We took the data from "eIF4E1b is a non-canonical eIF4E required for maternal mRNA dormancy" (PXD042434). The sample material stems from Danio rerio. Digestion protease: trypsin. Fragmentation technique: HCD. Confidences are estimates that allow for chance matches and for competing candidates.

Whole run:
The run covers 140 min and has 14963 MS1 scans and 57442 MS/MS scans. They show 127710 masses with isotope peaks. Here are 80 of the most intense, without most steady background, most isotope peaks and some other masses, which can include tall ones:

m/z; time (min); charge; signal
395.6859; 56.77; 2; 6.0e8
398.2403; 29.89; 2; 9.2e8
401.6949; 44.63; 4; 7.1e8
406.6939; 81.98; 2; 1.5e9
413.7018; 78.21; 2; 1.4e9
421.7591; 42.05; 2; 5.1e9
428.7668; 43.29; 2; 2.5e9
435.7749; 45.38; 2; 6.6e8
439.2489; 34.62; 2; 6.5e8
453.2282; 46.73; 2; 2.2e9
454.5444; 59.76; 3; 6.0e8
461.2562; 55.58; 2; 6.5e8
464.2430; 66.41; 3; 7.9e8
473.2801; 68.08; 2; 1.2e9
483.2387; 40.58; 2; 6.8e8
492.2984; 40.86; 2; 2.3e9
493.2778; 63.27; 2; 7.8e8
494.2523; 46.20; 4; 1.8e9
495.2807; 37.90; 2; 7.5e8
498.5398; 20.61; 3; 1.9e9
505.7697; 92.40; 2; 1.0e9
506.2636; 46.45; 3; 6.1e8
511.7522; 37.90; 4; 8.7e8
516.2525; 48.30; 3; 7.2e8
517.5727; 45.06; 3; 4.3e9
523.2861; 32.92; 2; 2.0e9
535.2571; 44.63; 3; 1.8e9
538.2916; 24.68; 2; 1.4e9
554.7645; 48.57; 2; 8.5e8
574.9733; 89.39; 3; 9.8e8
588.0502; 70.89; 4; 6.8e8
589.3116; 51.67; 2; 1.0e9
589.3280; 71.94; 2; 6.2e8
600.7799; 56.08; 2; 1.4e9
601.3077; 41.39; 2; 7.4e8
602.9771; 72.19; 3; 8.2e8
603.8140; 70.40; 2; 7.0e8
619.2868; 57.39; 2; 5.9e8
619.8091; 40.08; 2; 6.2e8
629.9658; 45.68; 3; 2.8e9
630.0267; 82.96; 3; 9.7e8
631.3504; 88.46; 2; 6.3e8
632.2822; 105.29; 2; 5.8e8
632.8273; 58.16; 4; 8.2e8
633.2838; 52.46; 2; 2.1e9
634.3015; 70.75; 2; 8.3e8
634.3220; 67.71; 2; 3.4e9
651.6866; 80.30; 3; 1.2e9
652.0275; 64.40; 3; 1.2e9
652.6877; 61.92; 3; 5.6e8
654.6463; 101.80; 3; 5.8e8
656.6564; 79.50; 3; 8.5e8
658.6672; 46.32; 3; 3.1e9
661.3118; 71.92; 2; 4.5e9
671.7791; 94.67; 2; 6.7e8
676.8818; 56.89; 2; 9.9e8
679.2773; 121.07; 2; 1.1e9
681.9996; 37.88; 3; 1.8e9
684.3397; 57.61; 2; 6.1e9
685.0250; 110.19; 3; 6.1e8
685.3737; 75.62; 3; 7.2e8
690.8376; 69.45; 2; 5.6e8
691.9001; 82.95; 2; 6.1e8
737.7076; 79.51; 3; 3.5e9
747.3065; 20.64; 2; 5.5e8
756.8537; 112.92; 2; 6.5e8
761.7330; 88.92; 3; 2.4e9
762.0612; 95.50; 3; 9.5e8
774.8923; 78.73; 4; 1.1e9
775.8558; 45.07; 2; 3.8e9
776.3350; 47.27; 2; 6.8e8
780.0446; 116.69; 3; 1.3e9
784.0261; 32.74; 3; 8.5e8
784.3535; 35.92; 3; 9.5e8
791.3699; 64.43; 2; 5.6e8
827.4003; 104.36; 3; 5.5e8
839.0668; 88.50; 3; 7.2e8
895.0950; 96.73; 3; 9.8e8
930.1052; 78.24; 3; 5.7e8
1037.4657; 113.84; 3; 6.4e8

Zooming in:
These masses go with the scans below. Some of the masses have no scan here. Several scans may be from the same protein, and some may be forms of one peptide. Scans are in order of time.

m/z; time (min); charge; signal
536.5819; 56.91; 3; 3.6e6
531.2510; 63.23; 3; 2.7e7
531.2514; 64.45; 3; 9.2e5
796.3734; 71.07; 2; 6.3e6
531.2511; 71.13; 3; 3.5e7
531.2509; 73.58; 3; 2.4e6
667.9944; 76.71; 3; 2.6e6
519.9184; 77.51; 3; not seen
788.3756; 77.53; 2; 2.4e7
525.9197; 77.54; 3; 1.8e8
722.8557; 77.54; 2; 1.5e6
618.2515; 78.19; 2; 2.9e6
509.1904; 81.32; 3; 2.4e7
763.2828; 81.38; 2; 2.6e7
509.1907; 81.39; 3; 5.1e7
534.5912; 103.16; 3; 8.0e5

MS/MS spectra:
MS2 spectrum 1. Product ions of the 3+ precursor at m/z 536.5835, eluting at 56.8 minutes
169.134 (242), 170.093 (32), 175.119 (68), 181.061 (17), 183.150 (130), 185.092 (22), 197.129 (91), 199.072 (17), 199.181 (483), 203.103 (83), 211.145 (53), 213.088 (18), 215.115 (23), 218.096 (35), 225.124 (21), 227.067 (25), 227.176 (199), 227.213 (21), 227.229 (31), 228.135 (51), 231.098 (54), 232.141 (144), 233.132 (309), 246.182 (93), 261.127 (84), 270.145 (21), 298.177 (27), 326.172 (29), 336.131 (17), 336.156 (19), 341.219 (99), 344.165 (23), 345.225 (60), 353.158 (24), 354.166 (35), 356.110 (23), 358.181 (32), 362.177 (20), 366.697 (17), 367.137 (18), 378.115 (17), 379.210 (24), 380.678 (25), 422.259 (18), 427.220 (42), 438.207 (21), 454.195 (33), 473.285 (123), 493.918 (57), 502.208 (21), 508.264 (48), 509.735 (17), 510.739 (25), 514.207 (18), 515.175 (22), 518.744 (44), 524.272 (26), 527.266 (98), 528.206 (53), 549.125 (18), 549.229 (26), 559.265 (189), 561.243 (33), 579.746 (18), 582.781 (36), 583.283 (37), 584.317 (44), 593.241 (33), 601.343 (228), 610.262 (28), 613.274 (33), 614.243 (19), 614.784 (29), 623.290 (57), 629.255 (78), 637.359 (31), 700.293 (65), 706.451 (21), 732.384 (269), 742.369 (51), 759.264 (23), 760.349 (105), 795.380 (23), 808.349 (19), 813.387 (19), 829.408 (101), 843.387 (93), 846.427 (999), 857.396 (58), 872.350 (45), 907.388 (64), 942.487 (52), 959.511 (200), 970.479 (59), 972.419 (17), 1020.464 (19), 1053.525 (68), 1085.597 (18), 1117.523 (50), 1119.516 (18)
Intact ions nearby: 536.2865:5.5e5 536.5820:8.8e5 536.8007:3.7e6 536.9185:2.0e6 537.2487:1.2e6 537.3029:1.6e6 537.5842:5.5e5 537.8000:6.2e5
Annotated peaks: 246.182 y_2; 508.264 y_4; 623.290 y_5; 760.349 y_6; 380.678 y_6 2+; 907.388 y_7; 454.195 y_7 2+; 1020.464 y_8; 510.739 y_8 2+; 1117.523 y_9; 559.265 y_9 2+; 261.127 b_2; 362.177 b_3; 843.387 y_7-CH4SO; 1053.525 y_9-CH4SO; 527.266 y_9-CH4SO 2+; 614.784 y_10-H2O 2+; 197.129 b_2-CH4SO; 298.177 b_3-CH4SO; 344.165 b_3-H2O; 427.220 b_4-CH4SO; 524.272 b_5-CH4SO; 637.359 b_6-CH4SO; 233.132 a_2
Candidate: M[+15.9949]LTEPIM[+15.9949]HDC[+45.9877]IVK, 90%
Likely interfering peptide: ILNMQQIGR, 2+, precursor 536.80. Ions: 175.119 y_1; 227.176 b_2; 232.141 y_2; 341.219 b_3; 345.225 y_3; 473.285 y_4; 601.343 y_5; 732.384 y_6; 846.427 y_7; 959.511 y_8

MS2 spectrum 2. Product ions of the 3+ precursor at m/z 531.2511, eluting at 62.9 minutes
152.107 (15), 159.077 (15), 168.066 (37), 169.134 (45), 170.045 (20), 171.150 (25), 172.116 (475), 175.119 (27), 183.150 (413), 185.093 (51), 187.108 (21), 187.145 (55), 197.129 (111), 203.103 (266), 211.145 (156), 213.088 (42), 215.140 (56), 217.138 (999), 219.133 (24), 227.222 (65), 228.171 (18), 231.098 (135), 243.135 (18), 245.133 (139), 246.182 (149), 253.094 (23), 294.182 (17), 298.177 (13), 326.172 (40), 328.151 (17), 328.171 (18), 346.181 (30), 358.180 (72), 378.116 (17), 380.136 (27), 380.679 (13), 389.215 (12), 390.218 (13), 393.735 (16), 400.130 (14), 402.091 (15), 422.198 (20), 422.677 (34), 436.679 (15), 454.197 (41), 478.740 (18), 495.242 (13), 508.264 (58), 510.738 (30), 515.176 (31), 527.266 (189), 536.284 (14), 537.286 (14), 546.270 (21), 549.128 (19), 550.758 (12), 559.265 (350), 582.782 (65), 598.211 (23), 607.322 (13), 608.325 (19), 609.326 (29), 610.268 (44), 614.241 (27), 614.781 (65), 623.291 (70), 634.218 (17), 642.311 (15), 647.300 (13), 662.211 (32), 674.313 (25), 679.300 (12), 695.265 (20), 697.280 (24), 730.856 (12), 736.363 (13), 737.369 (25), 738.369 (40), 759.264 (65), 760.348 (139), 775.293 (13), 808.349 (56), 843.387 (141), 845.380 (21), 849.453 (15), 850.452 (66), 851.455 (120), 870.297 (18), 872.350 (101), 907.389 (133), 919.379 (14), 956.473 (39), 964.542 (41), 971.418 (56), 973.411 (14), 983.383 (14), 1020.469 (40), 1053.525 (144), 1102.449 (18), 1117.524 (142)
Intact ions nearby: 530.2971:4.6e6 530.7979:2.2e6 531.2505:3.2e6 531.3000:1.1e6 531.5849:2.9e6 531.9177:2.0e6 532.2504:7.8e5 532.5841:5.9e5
Relative to scan 1, this peptide measures about 16.00 Da lighter. The peaks in common include that scan's y_6, y_6 2+, y_7, y_7 2+, y_8, y_8 2+, y_9 and y_9 2+. Moved by the same mass: that scan's b_2 to 245.133, b_3 to 346.181.
Annotated peaks: 246.182 y_2; 508.264 y_4; 623.291 y_5; 760.348 y_6; 380.679 y_6 2+; 907.389 y_7; 454.197 y_7 2+; 1020.469 y_8; 510.738 y_8 2+; 1117.524 y_9; 559.265 y_9 2+; 674.313 y_11 2+; 730.856 y_12 2+; 245.133 b_2; 346.181 b_3; 228.171 y_2-H2O; 843.387 y_7-CH4SO; 422.198 y_7-CH4SO 2+; 956.473 y_8-CH4SO; 478.740 y_8-CH4SO 2+; 1053.525 y_9-CH4SO; 527.266 y_9-CH4SO 2+; 550.758 y_9-NH3 2+; 614.781 y_10-H2O 2+; 642.311 y_11-CH4SO 2+; 328.171 b_3-H2O; 217.138 a_2; 328.151 internal TEP; 358.180 internal PIM[+15.9949]; 378.116 internal DC[+45.9877]I; 400.130 internal M[+15.9949]HD; 402.091 internal HDC[+45.9877]; 495.242 internal PIM[+15.9949]H; 515.176 internal HDC[+45.9877]I; 549.128 internal M[+15.9949]HDC[+45.9877]; 610.268 internal PIM[+15.9949]HD; 759.264 internal PIM[+15.9949]HDC[+45.9877]
Candidate: MLTEPIM[+15.9949]HDC[+45.9877]IVK, 90%

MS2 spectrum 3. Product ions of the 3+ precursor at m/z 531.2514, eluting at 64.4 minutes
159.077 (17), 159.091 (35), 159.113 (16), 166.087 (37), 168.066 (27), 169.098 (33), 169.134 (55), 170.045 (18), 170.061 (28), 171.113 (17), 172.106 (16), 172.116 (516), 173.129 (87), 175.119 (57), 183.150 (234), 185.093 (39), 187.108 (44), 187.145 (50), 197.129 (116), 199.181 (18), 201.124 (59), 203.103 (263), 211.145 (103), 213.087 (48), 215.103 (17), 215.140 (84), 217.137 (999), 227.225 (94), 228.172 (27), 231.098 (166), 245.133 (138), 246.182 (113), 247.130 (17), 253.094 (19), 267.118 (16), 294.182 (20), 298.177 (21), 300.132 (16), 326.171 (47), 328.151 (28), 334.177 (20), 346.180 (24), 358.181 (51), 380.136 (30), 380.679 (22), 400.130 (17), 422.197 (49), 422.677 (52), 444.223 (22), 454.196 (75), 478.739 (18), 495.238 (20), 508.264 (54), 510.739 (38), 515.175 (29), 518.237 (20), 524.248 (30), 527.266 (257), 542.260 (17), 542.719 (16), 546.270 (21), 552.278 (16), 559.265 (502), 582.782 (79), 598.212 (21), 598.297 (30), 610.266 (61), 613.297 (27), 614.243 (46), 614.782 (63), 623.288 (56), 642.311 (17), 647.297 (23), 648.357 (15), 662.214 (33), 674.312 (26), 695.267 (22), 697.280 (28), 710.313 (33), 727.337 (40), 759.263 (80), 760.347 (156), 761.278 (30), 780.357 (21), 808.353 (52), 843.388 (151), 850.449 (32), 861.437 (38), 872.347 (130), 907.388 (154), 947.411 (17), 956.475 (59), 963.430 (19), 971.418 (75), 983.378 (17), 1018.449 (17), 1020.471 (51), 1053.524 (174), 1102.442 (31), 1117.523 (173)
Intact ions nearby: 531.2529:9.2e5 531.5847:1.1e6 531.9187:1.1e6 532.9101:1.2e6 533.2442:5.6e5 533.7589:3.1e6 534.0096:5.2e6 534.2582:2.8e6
The same precursor as scan 2, but 2 min later. Shared peaks include that scan's y_6 2+, y_7, y_7 2+, y_8, y_8 2+, y_9, y_9 2+ and y_11 2+.
Annotated peaks: 246.182 y_2; 508.264 y_4; 623.288 y_5; 760.347 y_6; 380.679 y_6 2+; 907.388 y_7; 454.196 y_7 2+; 1020.471 y_8; 510.739 y_8 2+; 1117.523 y_9; 559.265 y_9 2+; 674.312 y_11 2+; 245.133 b_2; 346.180 b_3; 228.172 y_2-H2O; 843.388 y_7-CH4SO; 422.197 y_7-CH4SO 2+; 956.475 y_8-CH4SO; 478.739 y_8-CH4SO 2+; 1053.524 y_9-CH4SO; 527.266 y_9-CH4SO 2+; 614.782 y_10-H2O 2+; 642.311 y_11-CH4SO 2+; 217.137 a_2; 328.151 internal TEP; 358.181 internal PIM[+15.9949]; 400.130 internal M[+15.9949]HD; 495.238 internal PIM[+15.9949]H; 515.175 internal HDC[+45.9877]I; 610.266 internal PIM[+15.9949]HD; 759.263 internal PIM[+15.9949]HDC[+45.9877]
Candidate: MLTEPIM[+15.9949]HDC[+45.9877]IVK, 90%

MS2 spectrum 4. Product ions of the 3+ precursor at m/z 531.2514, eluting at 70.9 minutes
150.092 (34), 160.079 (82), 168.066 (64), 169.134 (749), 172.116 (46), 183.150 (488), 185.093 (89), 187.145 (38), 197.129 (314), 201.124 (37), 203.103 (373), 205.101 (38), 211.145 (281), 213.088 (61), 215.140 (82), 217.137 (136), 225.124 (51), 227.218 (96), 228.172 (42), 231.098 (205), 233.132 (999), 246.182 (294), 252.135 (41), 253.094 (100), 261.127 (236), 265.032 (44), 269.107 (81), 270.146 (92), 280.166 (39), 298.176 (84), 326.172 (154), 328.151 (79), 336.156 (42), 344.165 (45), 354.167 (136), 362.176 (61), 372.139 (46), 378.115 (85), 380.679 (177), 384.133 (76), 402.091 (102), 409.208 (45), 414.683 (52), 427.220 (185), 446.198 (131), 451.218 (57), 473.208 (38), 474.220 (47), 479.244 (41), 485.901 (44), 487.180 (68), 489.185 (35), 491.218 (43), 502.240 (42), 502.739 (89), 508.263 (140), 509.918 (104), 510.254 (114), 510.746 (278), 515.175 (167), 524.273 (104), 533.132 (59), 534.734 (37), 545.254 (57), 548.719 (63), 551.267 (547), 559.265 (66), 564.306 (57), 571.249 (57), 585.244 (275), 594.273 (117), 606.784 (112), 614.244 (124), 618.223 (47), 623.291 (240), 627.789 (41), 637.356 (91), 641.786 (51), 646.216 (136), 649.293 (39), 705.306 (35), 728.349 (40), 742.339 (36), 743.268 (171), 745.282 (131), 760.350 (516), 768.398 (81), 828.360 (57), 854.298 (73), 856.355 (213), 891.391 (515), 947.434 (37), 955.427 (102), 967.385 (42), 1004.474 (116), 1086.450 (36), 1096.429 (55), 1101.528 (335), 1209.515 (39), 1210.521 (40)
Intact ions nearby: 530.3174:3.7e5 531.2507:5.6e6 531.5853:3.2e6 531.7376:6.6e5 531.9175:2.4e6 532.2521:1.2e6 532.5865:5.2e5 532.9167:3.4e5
Same precursor as scan 3, but 6 min later. A modification may sit on another residue here, which would move the fragments between the two sites. The peaks in common include that scan's y_2, y_4, y_5, y_6 and y_6 2+.
Annotated peaks: 246.182 y_2; 508.263 y_4; 623.291 y_5; 760.350 y_6; 380.679 y_6 2+; 891.391 y_7; 446.198 y_7 2+; 1004.474 y_8; 502.739 y_8 2+; 1101.528 y_9; 551.267 y_9 2+; 261.127 b_2; 362.176 b_3; 491.218 b_4; 228.172 y_2-H2O; 742.339 y_6-H2O; 606.784 y_10-H2O 2+; 197.129 b_2-CH4SO; 298.176 b_3-CH4SO; 344.165 b_3-H2O; 427.220 b_4-CH4SO; 473.208 b_4-H2O; 524.273 b_5-CH4SO; 637.356 b_6-CH4SO; 768.398 b_7-CH4SO; 233.132 a_2; 509.918 precursor-CH4SO 3+; 328.151 internal TEP; 378.115 internal DC[+45.9877]I; 384.133 internal MHD; 402.091 internal HDC[+45.9877]; 479.244 internal PIMH; 515.175 internal HDC[+45.9877]I; 533.132 internal MHDC[+45.9877]; 594.273 internal PIMHD; 743.268 internal PIMHDC[+45.9877]; 510.254 precursor-CH4SO 3+ isotope
Candidate: M[+15.9949]LTEPIMHDC[+45.9877]IVK, 90%

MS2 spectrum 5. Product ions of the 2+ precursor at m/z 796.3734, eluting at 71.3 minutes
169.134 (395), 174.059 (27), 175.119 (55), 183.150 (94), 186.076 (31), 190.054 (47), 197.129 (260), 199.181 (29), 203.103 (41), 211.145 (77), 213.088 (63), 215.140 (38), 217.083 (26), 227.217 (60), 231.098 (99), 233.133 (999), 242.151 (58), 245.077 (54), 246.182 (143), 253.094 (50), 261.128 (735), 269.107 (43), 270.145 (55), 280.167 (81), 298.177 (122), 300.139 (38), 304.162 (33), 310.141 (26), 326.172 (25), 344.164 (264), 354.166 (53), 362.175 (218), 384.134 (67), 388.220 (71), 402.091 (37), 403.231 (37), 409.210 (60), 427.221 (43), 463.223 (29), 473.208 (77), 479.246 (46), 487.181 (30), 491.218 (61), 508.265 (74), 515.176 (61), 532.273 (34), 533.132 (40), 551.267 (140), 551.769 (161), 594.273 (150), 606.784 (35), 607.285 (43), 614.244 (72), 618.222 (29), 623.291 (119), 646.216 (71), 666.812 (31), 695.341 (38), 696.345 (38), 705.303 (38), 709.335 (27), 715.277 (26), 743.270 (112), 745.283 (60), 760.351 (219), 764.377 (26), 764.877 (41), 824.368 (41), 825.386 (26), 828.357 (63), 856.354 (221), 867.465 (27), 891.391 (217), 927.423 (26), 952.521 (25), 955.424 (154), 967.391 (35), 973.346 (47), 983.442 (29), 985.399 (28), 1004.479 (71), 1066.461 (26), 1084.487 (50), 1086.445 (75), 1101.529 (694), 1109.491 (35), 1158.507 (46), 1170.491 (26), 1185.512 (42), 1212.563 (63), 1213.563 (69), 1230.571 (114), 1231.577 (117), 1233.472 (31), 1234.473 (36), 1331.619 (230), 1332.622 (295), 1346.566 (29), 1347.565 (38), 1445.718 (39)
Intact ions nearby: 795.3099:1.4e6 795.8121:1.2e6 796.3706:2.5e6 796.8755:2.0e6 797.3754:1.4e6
The same neutral mass as scan 3, at another charge, but 7 min later. A modification may sit on another residue here, which would move the fragments between the two sites. Shared peaks include that scan's y_2, y_4, y_5 and y_6.
Annotated peaks: 246.182 y_2; 508.265 y_4; 623.291 y_5; 760.351 y_6; 891.391 y_7; 1004.479 y_8; 1101.529 y_9; 551.267 y_9 2+; 1230.571 y_10; 1331.619 y_11; 261.128 b_2; 362.175 b_3; 491.218 b_4; 1084.487 b_9; 1233.472 b_10; 1346.566 b_11; 1212.563 y_10-H2O; 606.784 y_10-H2O 2+; 197.129 b_2-CH4SO; 298.177 b_3-CH4SO; 344.164 b_3-H2O; 427.221 b_4-CH4SO; 473.208 b_4-H2O; 233.133 a_2; 463.223 a_4; 764.377 precursor-CH4SO 2+; 183.150 internal PI-CO; 203.103 internal TE-CO; 211.145 internal PI; 213.088 internal TE-H2O; 215.140 internal LT; 231.098 internal TE; 253.094 internal HD; 269.107 internal MH; 384.134 internal MHD; 402.091 internal HDC[+45.9877]; 479.246 internal PIMH; 515.176 internal HDC[+45.9877]I; 533.132 internal MHDC[+45.9877]; 594.273 internal PIMHD; 743.270 internal PIMHDC[+45.9877]; 551.769 y_9 2+ isotope; 607.285 y_10-H2O 2+ isotope; 764.877 precursor-CH4SO 2+ isotope; 1213.563 y_10-H2O isotope; 1231.577 y_10 isotope; 1234.473 b_10 isotope; 1332.622 y_11 isotope; 1347.565 b_11 isotope
Candidate: M[+15.9949]LTEPIMHDC[+45.9877]IVK, 90%

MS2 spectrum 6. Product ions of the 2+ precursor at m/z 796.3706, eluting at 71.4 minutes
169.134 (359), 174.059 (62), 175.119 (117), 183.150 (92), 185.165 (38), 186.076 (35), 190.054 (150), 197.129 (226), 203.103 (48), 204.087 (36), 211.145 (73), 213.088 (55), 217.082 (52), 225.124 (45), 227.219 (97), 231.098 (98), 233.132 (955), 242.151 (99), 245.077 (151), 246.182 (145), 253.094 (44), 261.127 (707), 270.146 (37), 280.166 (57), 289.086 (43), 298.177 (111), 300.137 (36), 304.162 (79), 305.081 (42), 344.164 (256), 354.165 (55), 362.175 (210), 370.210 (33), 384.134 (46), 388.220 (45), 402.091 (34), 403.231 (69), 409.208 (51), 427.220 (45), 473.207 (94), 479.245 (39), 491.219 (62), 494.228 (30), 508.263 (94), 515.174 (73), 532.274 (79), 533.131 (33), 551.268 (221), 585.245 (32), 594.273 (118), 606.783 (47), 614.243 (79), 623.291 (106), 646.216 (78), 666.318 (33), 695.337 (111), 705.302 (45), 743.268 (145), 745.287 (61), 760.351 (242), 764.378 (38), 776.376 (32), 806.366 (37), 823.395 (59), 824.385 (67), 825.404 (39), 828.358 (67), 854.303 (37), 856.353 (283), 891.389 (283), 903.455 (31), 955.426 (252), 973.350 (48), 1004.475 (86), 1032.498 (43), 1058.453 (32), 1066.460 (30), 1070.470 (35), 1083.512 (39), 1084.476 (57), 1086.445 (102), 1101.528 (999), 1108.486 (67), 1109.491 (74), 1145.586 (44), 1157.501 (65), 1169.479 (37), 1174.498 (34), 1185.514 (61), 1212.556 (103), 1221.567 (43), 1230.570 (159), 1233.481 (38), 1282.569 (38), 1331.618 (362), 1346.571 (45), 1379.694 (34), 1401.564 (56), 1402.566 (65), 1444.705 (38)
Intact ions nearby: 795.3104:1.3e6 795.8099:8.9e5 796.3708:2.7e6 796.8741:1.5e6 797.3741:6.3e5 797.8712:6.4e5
The same neutral mass as scan 2, in a different charge state, but 8 min later. A modification may sit on another residue here, which would move the fragments between the two sites. Shared peaks include scan 2's y_2, y_4, y_5 and y_6.
Annotated peaks: 246.182 y_2; 508.263 y_4; 623.291 y_5; 760.351 y_6; 891.389 y_7; 1004.475 y_8; 1101.528 y_9; 551.268 y_9 2+; 1230.570 y_10; 1331.618 y_11; 666.318 y_11 2+; 1444.705 y_12; 261.127 b_2; 362.175 b_3; 491.219 b_4; 1084.476 b_9; 1233.481 b_10; 1346.571 b_11; 494.228 y_8-NH3 2+; 1083.512 y_9-H2O; 1212.556 y_10-H2O; 606.783 y_10-H2O 2+; 197.129 b_2-CH4SO; 298.177 b_3-CH4SO; 344.164 b_3-H2O; 427.220 b_4-CH4SO; 473.207 b_4-H2O; 1169.479 b_10-CH4SO; 1282.569 b_11-CH4SO; 233.132 a_2; 764.378 precursor-CH4SO 2+; 183.150 internal PI-CO; 203.103 internal TE-CO; 211.145 internal PI; 213.088 internal TE-H2O; 231.098 internal TE; 253.094 internal HD; 384.134 internal MHD; 402.091 internal HDC[+45.9877]; 479.245 internal PIMH; 515.174 internal HDC[+45.9877]I; 533.131 internal MHDC[+45.9877]; 594.273 internal PIMHD; 743.268 internal PIMHDC[+45.9877]
Candidate: M[+15.9949]LTEPIMHDC[+45.9877]IVK, 90%

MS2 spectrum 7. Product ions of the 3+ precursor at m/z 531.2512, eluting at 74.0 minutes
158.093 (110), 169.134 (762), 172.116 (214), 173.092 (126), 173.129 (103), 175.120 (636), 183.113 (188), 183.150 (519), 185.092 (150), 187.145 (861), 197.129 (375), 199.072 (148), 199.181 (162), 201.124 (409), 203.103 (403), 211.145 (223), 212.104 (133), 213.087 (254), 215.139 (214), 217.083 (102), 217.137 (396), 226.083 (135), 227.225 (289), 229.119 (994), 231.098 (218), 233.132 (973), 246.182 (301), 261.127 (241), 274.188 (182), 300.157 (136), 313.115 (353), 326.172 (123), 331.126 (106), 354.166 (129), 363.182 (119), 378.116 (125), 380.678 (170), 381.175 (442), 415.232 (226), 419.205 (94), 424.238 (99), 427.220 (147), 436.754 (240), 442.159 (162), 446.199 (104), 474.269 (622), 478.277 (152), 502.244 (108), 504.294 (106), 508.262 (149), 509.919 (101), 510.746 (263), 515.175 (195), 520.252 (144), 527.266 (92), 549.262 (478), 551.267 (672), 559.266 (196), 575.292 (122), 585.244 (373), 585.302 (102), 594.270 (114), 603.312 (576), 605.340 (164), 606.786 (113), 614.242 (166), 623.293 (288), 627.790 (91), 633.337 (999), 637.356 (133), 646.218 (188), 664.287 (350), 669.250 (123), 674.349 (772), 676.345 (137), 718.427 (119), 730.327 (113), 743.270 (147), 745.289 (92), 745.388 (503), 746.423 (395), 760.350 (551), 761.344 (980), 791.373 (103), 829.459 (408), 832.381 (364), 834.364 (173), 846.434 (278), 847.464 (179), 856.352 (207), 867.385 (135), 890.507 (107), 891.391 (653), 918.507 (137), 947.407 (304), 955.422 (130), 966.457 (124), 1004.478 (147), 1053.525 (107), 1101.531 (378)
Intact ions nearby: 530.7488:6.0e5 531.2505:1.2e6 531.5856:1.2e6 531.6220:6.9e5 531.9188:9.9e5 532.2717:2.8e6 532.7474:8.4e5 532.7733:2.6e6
The same precursor as scan 2, but 11 min later. A modification may sit on another residue here, which would move the fragments between the two sites. The peaks in common include that scan's y_2, y_4, y_5, y_6 and y_6 2+.
Annotated peaks: 246.182 y_2; 508.262 y_4; 623.293 y_5; 760.350 y_6; 380.678 y_6 2+; 891.391 y_7; 446.199 y_7 2+; 1004.478 y_8; 1101.531 y_9; 551.267 y_9 2+; 261.127 b_2; 606.786 y_10-H2O 2+; 197.129 b_2-CH4SO; 427.220 b_4-CH4SO; 637.356 b_6-CH4SO; 233.132 a_2; 509.919 precursor-CH4SO 3+
Candidate: M[+15.9949]LTEPIMHDC[+45.9877]IVK, 90%

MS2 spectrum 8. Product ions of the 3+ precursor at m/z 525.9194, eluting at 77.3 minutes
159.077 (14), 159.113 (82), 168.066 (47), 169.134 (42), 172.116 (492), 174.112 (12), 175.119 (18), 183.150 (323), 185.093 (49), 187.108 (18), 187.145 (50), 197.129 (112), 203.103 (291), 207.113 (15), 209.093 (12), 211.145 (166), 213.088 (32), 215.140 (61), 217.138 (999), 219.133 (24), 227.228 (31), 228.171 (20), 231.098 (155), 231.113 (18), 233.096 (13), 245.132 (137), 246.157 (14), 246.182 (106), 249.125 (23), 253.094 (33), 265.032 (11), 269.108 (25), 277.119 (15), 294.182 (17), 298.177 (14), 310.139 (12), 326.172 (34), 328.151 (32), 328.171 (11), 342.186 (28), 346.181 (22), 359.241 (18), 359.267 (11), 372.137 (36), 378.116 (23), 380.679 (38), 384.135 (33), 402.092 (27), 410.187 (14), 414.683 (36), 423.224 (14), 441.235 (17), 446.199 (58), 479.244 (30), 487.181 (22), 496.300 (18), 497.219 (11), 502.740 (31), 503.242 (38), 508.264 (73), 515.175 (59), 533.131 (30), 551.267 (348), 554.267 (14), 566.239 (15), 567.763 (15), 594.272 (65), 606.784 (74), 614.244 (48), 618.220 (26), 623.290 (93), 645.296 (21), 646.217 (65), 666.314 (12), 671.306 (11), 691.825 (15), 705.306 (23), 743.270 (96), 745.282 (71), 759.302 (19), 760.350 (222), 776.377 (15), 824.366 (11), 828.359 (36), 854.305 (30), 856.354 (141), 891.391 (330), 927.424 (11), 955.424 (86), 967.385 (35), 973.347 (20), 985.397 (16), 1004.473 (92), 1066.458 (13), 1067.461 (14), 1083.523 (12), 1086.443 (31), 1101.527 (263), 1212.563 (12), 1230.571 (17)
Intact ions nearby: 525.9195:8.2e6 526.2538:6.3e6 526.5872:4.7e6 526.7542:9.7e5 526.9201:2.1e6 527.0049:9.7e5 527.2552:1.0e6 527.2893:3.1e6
Compared with scan 6, the neutral mass is about 15.99 Da lighter. The peaks in common include scan 6's y_5, y_6, y_7, y_8, y_9, y_9 2+, y_10 and y_11 2+. Shifted by that mass: that scan's b_2 to 245.132, b_3 to 346.181.
Annotated peaks: 246.182 y_2; 359.267 y_3; 508.264 y_4; 623.290 y_5; 760.350 y_6; 380.679 y_6 2+; 891.391 y_7; 446.199 y_7 2+; 1004.473 y_8; 502.740 y_8 2+; 1101.527 y_9; 551.267 y_9 2+; 1230.571 y_10; 666.314 y_11 2+; 245.132 b_2; 346.181 b_3; 228.171 y_2-H2O; 1083.523 y_9-H2O; 1212.563 y_10-H2O; 606.784 y_10-H2O 2+; 328.171 b_3-H2O; 554.267 b_5-H2O; 217.138 a_2; 183.150 internal PI-CO; 187.145 internal LT-CO; 197.129 internal LT-H2O; 203.103 internal TE-CO; 211.145 internal PI; 213.088 internal TE-H2O; 215.140 internal LT; 231.098 internal TE; 253.094 internal HD; 265.032 internal DC[+45.9877]; 269.108 internal MH; 310.139 internal TEP-H2O; 328.151 internal TEP; 342.186 internal PIM; 378.116 internal DC[+45.9877]I; 384.135 internal MHD; 402.092 internal HDC[+45.9877]; 441.235 internal LTEP; 479.244 internal PIMH; 497.219 internal IMHD; 515.175 internal HDC[+45.9877]I; 533.131 internal MHDC[+45.9877]; 594.272 internal PIMHD; 743.270 internal PIMHDC[+45.9877]; 503.242 y_8 2+ isotope
Candidate: MLTEPIMHDC[+45.9877]IVK, 90%

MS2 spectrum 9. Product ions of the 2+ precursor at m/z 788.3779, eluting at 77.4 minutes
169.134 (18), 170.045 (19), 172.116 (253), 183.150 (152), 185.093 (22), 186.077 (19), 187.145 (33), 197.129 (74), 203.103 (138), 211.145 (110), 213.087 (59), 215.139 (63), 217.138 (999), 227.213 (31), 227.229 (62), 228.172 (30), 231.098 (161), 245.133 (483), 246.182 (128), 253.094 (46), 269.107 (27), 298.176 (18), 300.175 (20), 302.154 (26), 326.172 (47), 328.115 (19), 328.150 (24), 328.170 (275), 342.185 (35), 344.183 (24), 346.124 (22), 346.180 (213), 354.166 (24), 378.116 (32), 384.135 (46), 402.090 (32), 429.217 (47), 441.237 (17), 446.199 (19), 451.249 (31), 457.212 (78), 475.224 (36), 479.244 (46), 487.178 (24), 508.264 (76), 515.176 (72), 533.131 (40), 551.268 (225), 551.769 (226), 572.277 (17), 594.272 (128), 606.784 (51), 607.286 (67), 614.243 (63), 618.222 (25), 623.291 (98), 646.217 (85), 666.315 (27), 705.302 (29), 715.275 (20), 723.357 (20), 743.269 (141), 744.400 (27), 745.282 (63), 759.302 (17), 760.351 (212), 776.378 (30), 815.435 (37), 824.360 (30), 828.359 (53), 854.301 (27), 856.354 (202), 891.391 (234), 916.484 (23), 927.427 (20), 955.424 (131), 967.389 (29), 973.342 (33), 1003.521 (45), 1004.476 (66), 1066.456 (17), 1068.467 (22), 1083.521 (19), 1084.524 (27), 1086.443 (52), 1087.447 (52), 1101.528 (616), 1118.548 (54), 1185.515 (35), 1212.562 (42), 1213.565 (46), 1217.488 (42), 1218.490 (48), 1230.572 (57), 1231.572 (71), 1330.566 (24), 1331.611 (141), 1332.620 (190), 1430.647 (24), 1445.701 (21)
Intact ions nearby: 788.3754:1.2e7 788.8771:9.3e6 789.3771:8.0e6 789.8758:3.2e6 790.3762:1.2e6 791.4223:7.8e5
Same neutral mass as scan 8, at another charge and at about the same time. Shared peaks include scan 8's y_6, y_7, y_7 2+, y_8, y_9, y_9 2+, y_10 and y_11 2+.
Annotated peaks: 246.182 y_2; 508.264 y_4; 623.291 y_5; 760.351 y_6; 891.391 y_7; 446.199 y_7 2+; 1004.476 y_8; 1101.528 y_9; 551.268 y_9 2+; 1230.572 y_10; 1331.611 y_11; 666.315 y_11 2+; 245.133 b_2; 346.180 b_3; 475.224 b_4; 572.277 b_5; 1217.488 b_10; 1330.566 b_11; 228.172 y_2-H2O; 1083.521 y_9-H2O; 1212.562 y_10-H2O; 606.784 y_10-H2O 2+; 328.170 b_3-H2O; 457.212 b_4-H2O; 217.138 a_2; 183.150 internal PI-CO; 187.145 internal LT-CO; 197.129 internal LT-H2O; 203.103 internal TE-CO; 211.145 internal PI; 213.087 internal TE-H2O; 215.139 internal LT; 231.098 internal TE; 253.094 internal HD; 269.107 internal MH; 326.172 internal LTE-H2O; 328.150 internal TEP; 342.185 internal PIM; 344.183 internal LTE; 378.116 internal DC[+45.9877]I; 384.135 internal MHD; 402.090 internal HDC[+45.9877]; 441.237 internal LTEP; 479.244 internal PIMH; 515.176 internal HDC[+45.9877]I; 533.131 internal MHDC[+45.9877]; 594.272 internal PIMHD; 743.269 internal PIMHDC[+45.9877]; 551.769 y_9 2+ isotope; 607.286 y_10-H2O 2+ isotope; 1213.565 y_10-H2O isotope; 1218.490 b_10 isotope; 1231.572 y_10 isotope; 1332.620 y_11 isotope
Candidate: MLTEPIMHDC[+45.9877]IVK, 90%

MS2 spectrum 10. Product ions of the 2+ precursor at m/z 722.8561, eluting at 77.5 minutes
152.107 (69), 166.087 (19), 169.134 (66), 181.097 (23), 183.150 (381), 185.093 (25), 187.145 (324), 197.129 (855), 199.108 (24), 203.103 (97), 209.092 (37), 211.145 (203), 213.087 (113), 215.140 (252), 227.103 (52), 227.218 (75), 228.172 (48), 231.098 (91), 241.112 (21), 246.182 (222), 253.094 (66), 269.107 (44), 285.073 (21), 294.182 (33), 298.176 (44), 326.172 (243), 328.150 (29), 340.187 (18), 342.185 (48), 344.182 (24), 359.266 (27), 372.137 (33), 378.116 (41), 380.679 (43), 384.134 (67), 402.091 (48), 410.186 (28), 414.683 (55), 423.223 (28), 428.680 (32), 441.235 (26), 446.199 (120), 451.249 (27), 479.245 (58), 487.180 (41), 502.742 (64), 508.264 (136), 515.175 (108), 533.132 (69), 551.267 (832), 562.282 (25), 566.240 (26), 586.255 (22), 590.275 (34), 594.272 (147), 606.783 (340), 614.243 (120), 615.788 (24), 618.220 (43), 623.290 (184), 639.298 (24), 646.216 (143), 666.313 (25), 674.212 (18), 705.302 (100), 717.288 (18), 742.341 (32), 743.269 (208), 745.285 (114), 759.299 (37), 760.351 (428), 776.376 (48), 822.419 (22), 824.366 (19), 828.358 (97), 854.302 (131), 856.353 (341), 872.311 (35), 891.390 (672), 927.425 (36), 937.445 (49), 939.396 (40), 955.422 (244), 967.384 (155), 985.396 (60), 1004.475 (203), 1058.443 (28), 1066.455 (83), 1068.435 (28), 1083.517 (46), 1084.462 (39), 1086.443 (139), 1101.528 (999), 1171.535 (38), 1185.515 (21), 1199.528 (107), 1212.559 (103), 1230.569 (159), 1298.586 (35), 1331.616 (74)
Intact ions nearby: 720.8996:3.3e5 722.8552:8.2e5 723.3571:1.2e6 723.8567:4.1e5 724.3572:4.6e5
Against scan 8, this peptide measures about 131.04 Da lighter. The two peak together, so the shorter may have broken off the longer in the ion source. Recurring here: that scan's y_7, y_7 2+, y_8, y_8 2+, y_9, y_9 2+, y_10 and y_11 2+. Moved by the same mass: scan 8's b_3 to 215.140 (b_2 here).
Annotated peaks: 246.182 y_2; 359.266 y_3; 508.264 y_4; 623.290 y_5; 760.351 y_6; 380.679 y_6 2+; 891.390 y_7; 446.199 y_7 2+; 1004.475 y_8; 502.742 y_8 2+; 1101.528 y_9; 551.267 y_9 2+; 1230.569 y_10; 615.788 y_10 2+; 1331.616 y_11; 666.313 y_11 2+; 215.140 b_2; 344.182 b_3; 441.235 b_4; 822.419 b_7; 937.445 b_8; 1086.443 b_9; 1199.528 b_10; 1298.586 b_11; 228.172 y_2-H2O; 742.341 y_6-H2O; 1083.517 y_9-H2O; 1212.559 y_10-H2O; 606.783 y_10-H2O 2+; 197.129 b_2-H2O; 326.172 b_3-H2O; 423.223 b_4-H2O; 1068.435 b_9-H2O; 187.145 a_2; 1058.443 a_9; 1171.535 a_10; 183.150 internal PI-CO; 199.108 internal EP-CO; 203.103 internal TE-CO; 209.092 internal EP-H2O; 211.145 internal PI; 213.087 internal TE-H2O; 227.103 internal EP; 231.098 internal TE; 241.112 internal MH-CO; 253.094 internal HD; 269.107 internal MH; 328.150 internal TEP; 340.187 internal EPI; 342.185 internal PIM; 378.116 internal DC[+45.9877]I; 384.134 internal MHD; 402.091 internal HDC[+45.9877]; 479.245 internal PIMH; 515.175 internal HDC[+45.9877]I; 533.132 internal MHDC[+45.9877]; 594.272 internal PIMHD; 743.269 internal PIMHDC[+45.9877]
Candidate: LTEPIMHDC[+45.9877]IVK, 90%

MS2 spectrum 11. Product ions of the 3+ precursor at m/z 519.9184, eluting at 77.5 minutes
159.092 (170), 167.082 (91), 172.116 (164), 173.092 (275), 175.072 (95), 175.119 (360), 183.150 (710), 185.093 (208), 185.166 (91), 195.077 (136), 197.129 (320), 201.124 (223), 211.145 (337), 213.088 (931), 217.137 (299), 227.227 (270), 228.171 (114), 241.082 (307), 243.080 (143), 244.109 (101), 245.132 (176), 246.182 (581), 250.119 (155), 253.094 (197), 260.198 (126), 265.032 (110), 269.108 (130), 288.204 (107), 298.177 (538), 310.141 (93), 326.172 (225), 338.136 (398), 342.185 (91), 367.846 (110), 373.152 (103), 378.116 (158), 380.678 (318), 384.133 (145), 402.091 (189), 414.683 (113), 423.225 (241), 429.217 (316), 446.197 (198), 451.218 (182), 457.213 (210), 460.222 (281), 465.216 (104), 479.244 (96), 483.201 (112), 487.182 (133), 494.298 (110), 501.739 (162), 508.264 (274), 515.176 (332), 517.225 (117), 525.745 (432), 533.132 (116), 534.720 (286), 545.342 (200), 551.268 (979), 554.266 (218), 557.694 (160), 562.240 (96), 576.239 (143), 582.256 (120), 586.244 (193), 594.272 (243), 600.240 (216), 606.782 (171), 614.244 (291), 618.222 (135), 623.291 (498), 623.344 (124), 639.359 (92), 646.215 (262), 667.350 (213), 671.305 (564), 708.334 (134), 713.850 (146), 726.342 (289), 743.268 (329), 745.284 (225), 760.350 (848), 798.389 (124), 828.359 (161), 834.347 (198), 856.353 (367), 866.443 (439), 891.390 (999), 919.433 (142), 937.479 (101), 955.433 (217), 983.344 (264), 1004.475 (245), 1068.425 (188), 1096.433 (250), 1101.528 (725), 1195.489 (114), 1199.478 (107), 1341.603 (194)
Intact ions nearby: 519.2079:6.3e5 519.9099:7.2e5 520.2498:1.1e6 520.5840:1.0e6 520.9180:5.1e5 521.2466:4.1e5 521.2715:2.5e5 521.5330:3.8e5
Annotated peaks: 246.182 y_2; 508.264 y_4; 623.291 y_5; 760.350 y_6; 380.678 y_6 2+; 891.390 y_7; 446.197 y_7 2+; 1004.475 y_8; 1101.528 y_9; 551.268 y_9 2+; 606.782 y_10 2+; 713.850 y_12 2+; 245.132 b_2; 457.213 b_4; 554.266 b_5; 667.350 b_6; 798.389 b_7; 525.745 b_9 2+; 1199.478 b_10; 600.240 b_10 2+; 228.171 y_2-H2O; 217.137 a_2; 429.217 a_4; 639.359 a_6; 310.141 internal TE[-18.0106]P; 326.172 internal LTE[-18.0106]; 342.185 internal PIM; 378.116 internal DC[+45.9877]I; 384.133 internal MHD; 402.091 internal HDC[+45.9877]; 423.225 internal LTE[-18.0106]P; 479.244 internal PIMH; 515.176 internal HDC[+45.9877]I; 533.132 internal MHDC[+45.9877]; 594.272 internal PIMHD; 743.268 internal PIMHDC[+45.9877]
Candidate: MLTE[-18.0106]PIMHDC[+45.9877]IVK, 30% or MLT[-18.0106]EPIMHDC[+45.9877]IVK, 10%
The doubt is over which residue is modified.

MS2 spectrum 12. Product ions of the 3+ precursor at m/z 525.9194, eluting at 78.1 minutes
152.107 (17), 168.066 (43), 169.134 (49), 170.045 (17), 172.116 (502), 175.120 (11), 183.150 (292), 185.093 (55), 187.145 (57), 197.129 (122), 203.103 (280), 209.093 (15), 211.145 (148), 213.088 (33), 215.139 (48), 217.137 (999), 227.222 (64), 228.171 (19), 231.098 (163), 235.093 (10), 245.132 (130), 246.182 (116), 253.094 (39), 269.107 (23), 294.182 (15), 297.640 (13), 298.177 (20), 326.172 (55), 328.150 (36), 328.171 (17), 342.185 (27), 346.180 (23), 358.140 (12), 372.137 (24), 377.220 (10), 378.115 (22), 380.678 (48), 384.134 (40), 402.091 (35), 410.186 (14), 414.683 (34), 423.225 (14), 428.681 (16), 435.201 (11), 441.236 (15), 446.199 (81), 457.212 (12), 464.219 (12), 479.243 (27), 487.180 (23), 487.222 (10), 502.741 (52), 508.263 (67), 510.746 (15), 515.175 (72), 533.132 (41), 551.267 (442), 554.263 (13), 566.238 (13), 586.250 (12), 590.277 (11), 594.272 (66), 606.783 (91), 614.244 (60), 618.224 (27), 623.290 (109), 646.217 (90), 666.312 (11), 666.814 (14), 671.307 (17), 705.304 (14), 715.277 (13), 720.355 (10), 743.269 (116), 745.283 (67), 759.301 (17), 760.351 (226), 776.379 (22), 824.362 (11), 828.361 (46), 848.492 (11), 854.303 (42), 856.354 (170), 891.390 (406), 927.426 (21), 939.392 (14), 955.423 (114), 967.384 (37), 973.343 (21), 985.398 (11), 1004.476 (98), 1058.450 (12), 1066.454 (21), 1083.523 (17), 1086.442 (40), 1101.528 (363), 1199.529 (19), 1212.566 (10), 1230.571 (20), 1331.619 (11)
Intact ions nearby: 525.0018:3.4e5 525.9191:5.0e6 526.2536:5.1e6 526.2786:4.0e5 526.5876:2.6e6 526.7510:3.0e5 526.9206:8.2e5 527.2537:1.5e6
Same precursor as scan 8. The peaks in common include scan 8's y_7, y_7 2+, y_8, y_8 2+, y_9, y_9 2+, y_10 and y_11 2+.
Annotated peaks: 246.182 y_2; 508.263 y_4; 623.290 y_5; 760.351 y_6; 380.678 y_6 2+; 891.390 y_7; 446.199 y_7 2+; 1004.476 y_8; 502.741 y_8 2+; 1101.528 y_9; 551.267 y_9 2+; 1230.571 y_10; 1331.619 y_11; 666.312 y_11 2+; 245.132 b_2; 346.180 b_3; 228.171 y_2-H2O; 1083.523 y_9-H2O; 1212.566 y_10-H2O; 606.783 y_10-H2O 2+; 328.171 b_3-H2O; 457.212 b_4-H2O; 554.263 b_5-H2O; 217.137 a_2; 183.150 internal PI-CO; 187.145 internal LT-CO; 197.129 internal LT-H2O; 203.103 internal TE-CO; 211.145 internal PI; 213.088 internal TE-H2O; 215.139 internal LT; 231.098 internal TE; 253.094 internal HD; 269.107 internal MH; 328.150 internal TEP; 342.185 internal PIM; 378.115 internal DC[+45.9877]I; 384.134 internal MHD; 402.091 internal HDC[+45.9877]; 441.236 internal LTEP; 479.243 internal PIMH; 515.175 internal HDC[+45.9877]I; 533.132 internal MHDC[+45.9877]; 594.272 internal PIMHD; 743.269 internal PIMHDC[+45.9877]; 666.814 y_11 2+ isotope
Candidate: MLTEPIMHDC[+45.9877]IVK, 90%

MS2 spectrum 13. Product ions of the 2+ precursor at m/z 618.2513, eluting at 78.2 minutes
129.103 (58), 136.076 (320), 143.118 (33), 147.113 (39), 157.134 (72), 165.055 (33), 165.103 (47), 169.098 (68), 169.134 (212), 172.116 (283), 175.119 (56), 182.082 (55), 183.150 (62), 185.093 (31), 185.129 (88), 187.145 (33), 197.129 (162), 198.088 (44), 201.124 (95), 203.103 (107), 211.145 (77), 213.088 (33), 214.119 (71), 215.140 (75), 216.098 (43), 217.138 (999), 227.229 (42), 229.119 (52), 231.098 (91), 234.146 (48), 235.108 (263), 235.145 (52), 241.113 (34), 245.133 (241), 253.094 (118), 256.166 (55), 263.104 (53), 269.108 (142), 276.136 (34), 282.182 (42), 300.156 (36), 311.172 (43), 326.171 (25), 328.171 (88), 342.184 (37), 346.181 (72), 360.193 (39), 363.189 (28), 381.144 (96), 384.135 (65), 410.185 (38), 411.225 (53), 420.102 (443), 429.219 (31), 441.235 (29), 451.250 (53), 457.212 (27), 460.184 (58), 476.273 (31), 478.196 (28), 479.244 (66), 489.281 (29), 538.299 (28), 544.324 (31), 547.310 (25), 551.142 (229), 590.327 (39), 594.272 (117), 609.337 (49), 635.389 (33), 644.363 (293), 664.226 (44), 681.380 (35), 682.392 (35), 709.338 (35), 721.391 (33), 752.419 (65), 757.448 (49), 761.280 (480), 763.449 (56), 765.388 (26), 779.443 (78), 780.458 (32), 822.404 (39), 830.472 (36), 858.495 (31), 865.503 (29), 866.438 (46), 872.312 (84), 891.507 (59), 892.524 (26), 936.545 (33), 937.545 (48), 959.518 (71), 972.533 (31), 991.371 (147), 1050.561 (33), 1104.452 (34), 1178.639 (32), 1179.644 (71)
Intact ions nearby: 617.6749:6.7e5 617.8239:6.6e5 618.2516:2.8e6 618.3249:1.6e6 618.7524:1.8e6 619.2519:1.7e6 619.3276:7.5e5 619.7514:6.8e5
Against scan 8, the neutral mass is about 340.25 Da lighter. The peaks in common include scan 8's b_2 and b_3. Moved by the same mass, divided by the ion's charge: that scan's y_6 to 420.102 (y_3 here), y_7 to 551.142 (y_4 here), y_8 to 664.226 (y_5 here), y_9 to 761.280 (y_6 here), y_9 2+ to 381.144 (y_6 2+ here).
Annotated peaks: 420.102 y_3; 551.142 y_4; 664.226 y_5; 761.280 y_6; 381.144 y_6 2+; 991.371 y_8; 1104.452 y_9; 245.133 b_2; 346.181 b_3; 872.312 y_7-H2O; 328.171 b_3-H2O; 457.212 b_4-H2O; 217.138 a_2; 342.184 internal PIM; 384.135 internal MHD; 441.235 internal LTEP; 479.244 internal PIMH; 594.272 internal PIMHD
Candidate: MLTEPIMHDC[+45.9877], 90%

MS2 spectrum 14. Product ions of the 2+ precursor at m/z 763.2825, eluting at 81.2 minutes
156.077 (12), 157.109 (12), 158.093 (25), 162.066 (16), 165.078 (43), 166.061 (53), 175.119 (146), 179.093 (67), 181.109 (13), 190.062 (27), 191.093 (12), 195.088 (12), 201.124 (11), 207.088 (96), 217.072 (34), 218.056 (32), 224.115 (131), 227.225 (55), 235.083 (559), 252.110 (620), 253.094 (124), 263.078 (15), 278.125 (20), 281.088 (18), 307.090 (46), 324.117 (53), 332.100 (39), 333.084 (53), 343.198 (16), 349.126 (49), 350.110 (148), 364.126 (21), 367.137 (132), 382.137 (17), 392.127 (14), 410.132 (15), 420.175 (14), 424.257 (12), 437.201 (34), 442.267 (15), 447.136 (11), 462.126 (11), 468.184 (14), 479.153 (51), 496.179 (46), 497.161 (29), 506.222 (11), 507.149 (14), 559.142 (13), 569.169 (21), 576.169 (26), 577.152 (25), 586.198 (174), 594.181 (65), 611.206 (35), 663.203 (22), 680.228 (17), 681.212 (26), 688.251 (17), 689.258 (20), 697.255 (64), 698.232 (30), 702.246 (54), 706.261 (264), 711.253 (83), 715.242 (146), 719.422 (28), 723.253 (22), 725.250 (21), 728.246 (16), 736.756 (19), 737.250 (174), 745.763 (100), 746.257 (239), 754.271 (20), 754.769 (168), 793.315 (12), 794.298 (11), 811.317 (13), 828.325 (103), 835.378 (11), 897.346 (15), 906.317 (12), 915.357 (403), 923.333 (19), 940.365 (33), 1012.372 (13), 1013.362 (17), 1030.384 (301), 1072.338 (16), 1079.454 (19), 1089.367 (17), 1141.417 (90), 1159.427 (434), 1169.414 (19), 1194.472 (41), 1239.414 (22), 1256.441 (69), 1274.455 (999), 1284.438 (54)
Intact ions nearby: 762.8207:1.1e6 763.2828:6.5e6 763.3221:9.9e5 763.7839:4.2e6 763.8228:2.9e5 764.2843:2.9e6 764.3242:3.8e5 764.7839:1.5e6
Annotated peaks: 175.119 y_1; 324.117 y_2; 437.201 y_3; 586.198 y_4; 715.242 y_5; 828.325 y_6; 915.357 y_7; 1030.384 y_8; 1159.427 y_9; 1274.455 y_10; 706.261 y_11 2+; 252.110 b_2; 367.137 b_3; 496.179 b_4; 611.206 b_5; 698.232 b_6; 811.317 b_7; 940.365 b_8; 1089.367 b_9; 157.109 y_1-H2O; 158.093 y_1-NH3; 307.090 y_2-NH3; 420.175 y_3-NH3; 569.169 y_4-NH3; 897.346 y_7-H2O; 1012.372 y_8-H2O; 1013.362 y_8-NH3; 1141.417 y_9-H2O; 1256.441 y_10-H2O; 697.255 y_11-H2O 2+; 235.083 b_2-NH3; 349.126 b_3-H2O; 350.110 b_3-NH3; 479.153 b_4-NH3; 594.181 b_5-NH3; 680.228 b_6-H2O; 681.212 b_6-NH3; 793.315 b_7-H2O; 794.298 b_7-NH3; 923.333 b_8-NH3; 1072.338 b_9-NH3; 224.115 a_2; 468.184 a_4; 754.271 precursor-H2O 2+; 754.769 precursor-NH3 2+; 201.124 internal SL; 253.094 internal HD; 364.126 internal HDE-H2O; 382.137 internal HDE; 447.136 internal DEDS; 497.161 internal HDED
Candidate: NHDEDSLEC[+45.9877]LC[+45.9877]R, 90%

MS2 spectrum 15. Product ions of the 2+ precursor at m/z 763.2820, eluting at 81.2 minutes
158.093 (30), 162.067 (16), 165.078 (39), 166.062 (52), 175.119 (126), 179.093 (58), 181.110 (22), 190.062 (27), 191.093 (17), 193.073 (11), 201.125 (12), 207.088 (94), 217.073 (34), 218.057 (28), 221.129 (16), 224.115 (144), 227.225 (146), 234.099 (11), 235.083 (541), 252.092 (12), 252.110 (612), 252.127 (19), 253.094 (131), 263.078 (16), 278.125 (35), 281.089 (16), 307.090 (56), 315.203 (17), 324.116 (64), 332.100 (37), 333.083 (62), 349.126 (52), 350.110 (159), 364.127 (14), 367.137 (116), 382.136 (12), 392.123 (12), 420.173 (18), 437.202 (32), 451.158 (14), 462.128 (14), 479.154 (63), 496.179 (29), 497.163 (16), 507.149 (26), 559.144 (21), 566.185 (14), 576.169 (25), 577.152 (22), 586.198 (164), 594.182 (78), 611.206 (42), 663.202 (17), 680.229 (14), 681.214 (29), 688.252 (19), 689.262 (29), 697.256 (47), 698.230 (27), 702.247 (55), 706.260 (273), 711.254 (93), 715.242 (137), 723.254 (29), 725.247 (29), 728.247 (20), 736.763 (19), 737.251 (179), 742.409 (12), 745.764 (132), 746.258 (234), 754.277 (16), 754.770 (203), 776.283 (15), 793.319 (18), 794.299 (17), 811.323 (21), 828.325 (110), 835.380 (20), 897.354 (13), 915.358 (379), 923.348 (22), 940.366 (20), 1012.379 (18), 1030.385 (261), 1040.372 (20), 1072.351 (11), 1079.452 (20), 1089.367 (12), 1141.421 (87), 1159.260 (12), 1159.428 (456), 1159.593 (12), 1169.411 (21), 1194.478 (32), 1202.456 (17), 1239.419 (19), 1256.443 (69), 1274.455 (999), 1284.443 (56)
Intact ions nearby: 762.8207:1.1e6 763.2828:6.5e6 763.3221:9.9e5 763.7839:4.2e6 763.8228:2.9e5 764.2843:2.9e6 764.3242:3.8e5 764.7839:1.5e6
Same precursor as scan 14 and at about the same time. Shared peaks include that scan's y_4, y_5, y_6, y_7, y_8, y_9, y_10 and y_11 2+.
Annotated peaks: 175.119 y_1; 324.116 y_2; 437.202 y_3; 586.198 y_4; 715.242 y_5; 828.325 y_6; 915.358 y_7; 1030.385 y_8; 1159.428 y_9; 1274.455 y_10; 706.260 y_11 2+; 252.110 b_2; 367.137 b_3; 496.179 b_4; 611.206 b_5; 811.323 b_7; 940.366 b_8; 1089.367 b_9; 1202.456 b_10; 158.093 y_1-NH3; 307.090 y_2-NH3; 420.173 y_3-NH3; 897.354 y_7-H2O; 1012.379 y_8-H2O; 1141.421 y_9-H2O; 1256.443 y_10-H2O; 697.256 y_11-H2O 2+; 234.099 b_2-H2O; 235.083 b_2-NH3; 349.126 b_3-H2O; 350.110 b_3-NH3; 479.154 b_4-NH3; 594.182 b_5-NH3; 680.229 b_6-H2O; 681.214 b_6-NH3; 793.319 b_7-H2O; 794.299 b_7-NH3; 923.348 b_8-NH3; 224.115 a_2; 754.277 precursor-H2O 2+; 754.770 precursor-NH3 2+; 201.125 internal SL; 253.094 internal HD; 364.127 internal HDE-H2O; 382.136 internal HDE; 497.163 internal HDED
Candidate: NHDEDSLEC[+45.9877]LC[+45.9877]R, 90%

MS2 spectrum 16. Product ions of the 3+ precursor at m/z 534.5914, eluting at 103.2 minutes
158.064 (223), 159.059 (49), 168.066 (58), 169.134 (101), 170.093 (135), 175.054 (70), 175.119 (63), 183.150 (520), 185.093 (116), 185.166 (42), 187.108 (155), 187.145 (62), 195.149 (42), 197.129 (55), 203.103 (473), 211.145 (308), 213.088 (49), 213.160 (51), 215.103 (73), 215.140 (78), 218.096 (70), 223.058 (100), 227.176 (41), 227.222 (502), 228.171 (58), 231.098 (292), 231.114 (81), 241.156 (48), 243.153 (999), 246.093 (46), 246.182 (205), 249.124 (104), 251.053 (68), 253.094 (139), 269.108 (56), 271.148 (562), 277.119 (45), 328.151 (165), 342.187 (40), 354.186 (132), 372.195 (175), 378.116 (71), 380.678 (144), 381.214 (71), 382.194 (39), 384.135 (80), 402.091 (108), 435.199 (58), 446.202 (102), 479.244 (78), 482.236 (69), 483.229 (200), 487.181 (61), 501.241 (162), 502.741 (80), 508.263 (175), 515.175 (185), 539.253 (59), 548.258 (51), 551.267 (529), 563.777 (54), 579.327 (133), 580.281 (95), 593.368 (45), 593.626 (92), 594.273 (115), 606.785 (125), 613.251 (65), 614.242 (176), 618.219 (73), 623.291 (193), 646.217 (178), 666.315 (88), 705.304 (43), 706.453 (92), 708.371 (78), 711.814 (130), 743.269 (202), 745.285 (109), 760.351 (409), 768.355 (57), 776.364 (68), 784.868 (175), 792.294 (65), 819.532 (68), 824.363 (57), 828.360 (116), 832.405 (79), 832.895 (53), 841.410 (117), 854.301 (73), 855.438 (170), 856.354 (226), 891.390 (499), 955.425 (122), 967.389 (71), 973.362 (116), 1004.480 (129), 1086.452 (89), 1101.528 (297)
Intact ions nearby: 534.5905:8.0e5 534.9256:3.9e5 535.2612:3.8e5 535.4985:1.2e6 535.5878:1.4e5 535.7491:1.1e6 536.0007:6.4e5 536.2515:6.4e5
Annotated peaks: 246.182 y_2; 508.263 y_4; 623.291 y_5; 760.351 y_6; 380.678 y_6 2+; 891.390 y_7; 446.202 y_7 2+; 1004.480 y_8; 502.741 y_8 2+; 1101.528 y_9; 551.267 y_9 2+; 666.315 y_11 2+; 482.236 y_12 3+; 158.064 b_1; 271.148 b_2; 372.195 b_3; 501.241 b_4; 228.171 y_2-H2O; 606.785 y_10-H2O 2+; 354.186 b_3-H2O; 483.229 b_4-H2O; 580.281 b_5-H2O; 613.251 b_10-H2O 2+; 243.153 a_2; 328.151 internal TEP; 342.187 internal PIM; 378.116 internal DC[+45.9877]I; 382.194 internal IMH; 384.135 internal MHD; 402.091 internal HDC[+45.9877]; 479.244 internal PIMH; 515.175 internal HDC[+45.9877]I; 594.273 internal PIMHD; 743.269 internal PIMHDC[+45.9877]
Candidate: [+26.0157]-MLTEPIMHDC[+45.9877]IVK, 30%

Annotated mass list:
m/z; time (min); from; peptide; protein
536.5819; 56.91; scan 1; M[+15.9949]LTEPIM[+15.9949]HDC[+45.9877]IVK; eif4g1a
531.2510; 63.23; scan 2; MLTEPIM[+15.9949]HDC[+45.9877]IVK; eif4g1a
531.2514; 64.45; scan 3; MLTEPIM[+15.9949]HDC[+45.9877]IVK; eif4g1a
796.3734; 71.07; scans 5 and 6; M[+15.9949]LTEPIMHDC[+45.9877]IVK; eif4g1a
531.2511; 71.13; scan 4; M[+15.9949]LTEPIMHDC[+45.9877]IVK; eif4g1a
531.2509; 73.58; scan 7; M[+15.9949]LTEPIMHDC[+45.9877]IVK; eif4g1a
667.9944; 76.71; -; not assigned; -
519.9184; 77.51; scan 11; MLTE[-18.0106]PIMHDC[+45.9877]IVK (only a guess); eif4g1a, if the peptide is right
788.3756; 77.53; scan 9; MLTEPIMHDC[+45.9877]IVK; eif4g1a
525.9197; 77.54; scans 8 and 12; MLTEPIMHDC[+45.9877]IVK; eif4g1a
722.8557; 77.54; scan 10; LTEPIMHDC[+45.9877]IVK; eif4g1a
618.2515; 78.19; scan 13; MLTEPIMHDC[+45.9877]; eif4g1a
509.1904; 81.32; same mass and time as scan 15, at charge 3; NHDEDSLEC[+45.9877]LC[+45.9877]R; eif4g1a
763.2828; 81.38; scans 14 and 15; NHDEDSLEC[+45.9877]LC[+45.9877]R; eif4g1a
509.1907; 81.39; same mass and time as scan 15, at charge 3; NHDEDSLEC[+45.9877]LC[+45.9877]R; eif4g1a
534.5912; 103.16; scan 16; [+26.0157]-MLTEPIMHDC[+45.9877]IVK (only a guess); eif4g1a, if the peptide is right

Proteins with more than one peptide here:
- Scans 1, 2, 3, 4, 5, 6, 7, 8, 9, 10, 12, 13, 14 and 15: 4 peptides of Eukaryotic translation initiation factor 4 gamma 1a isoform X1 (eif4g1a, A0A8M3B020). These scans cover residues 933-945 and 949-960 of its 1640 residues. Scans 11 and 16 may belong here too.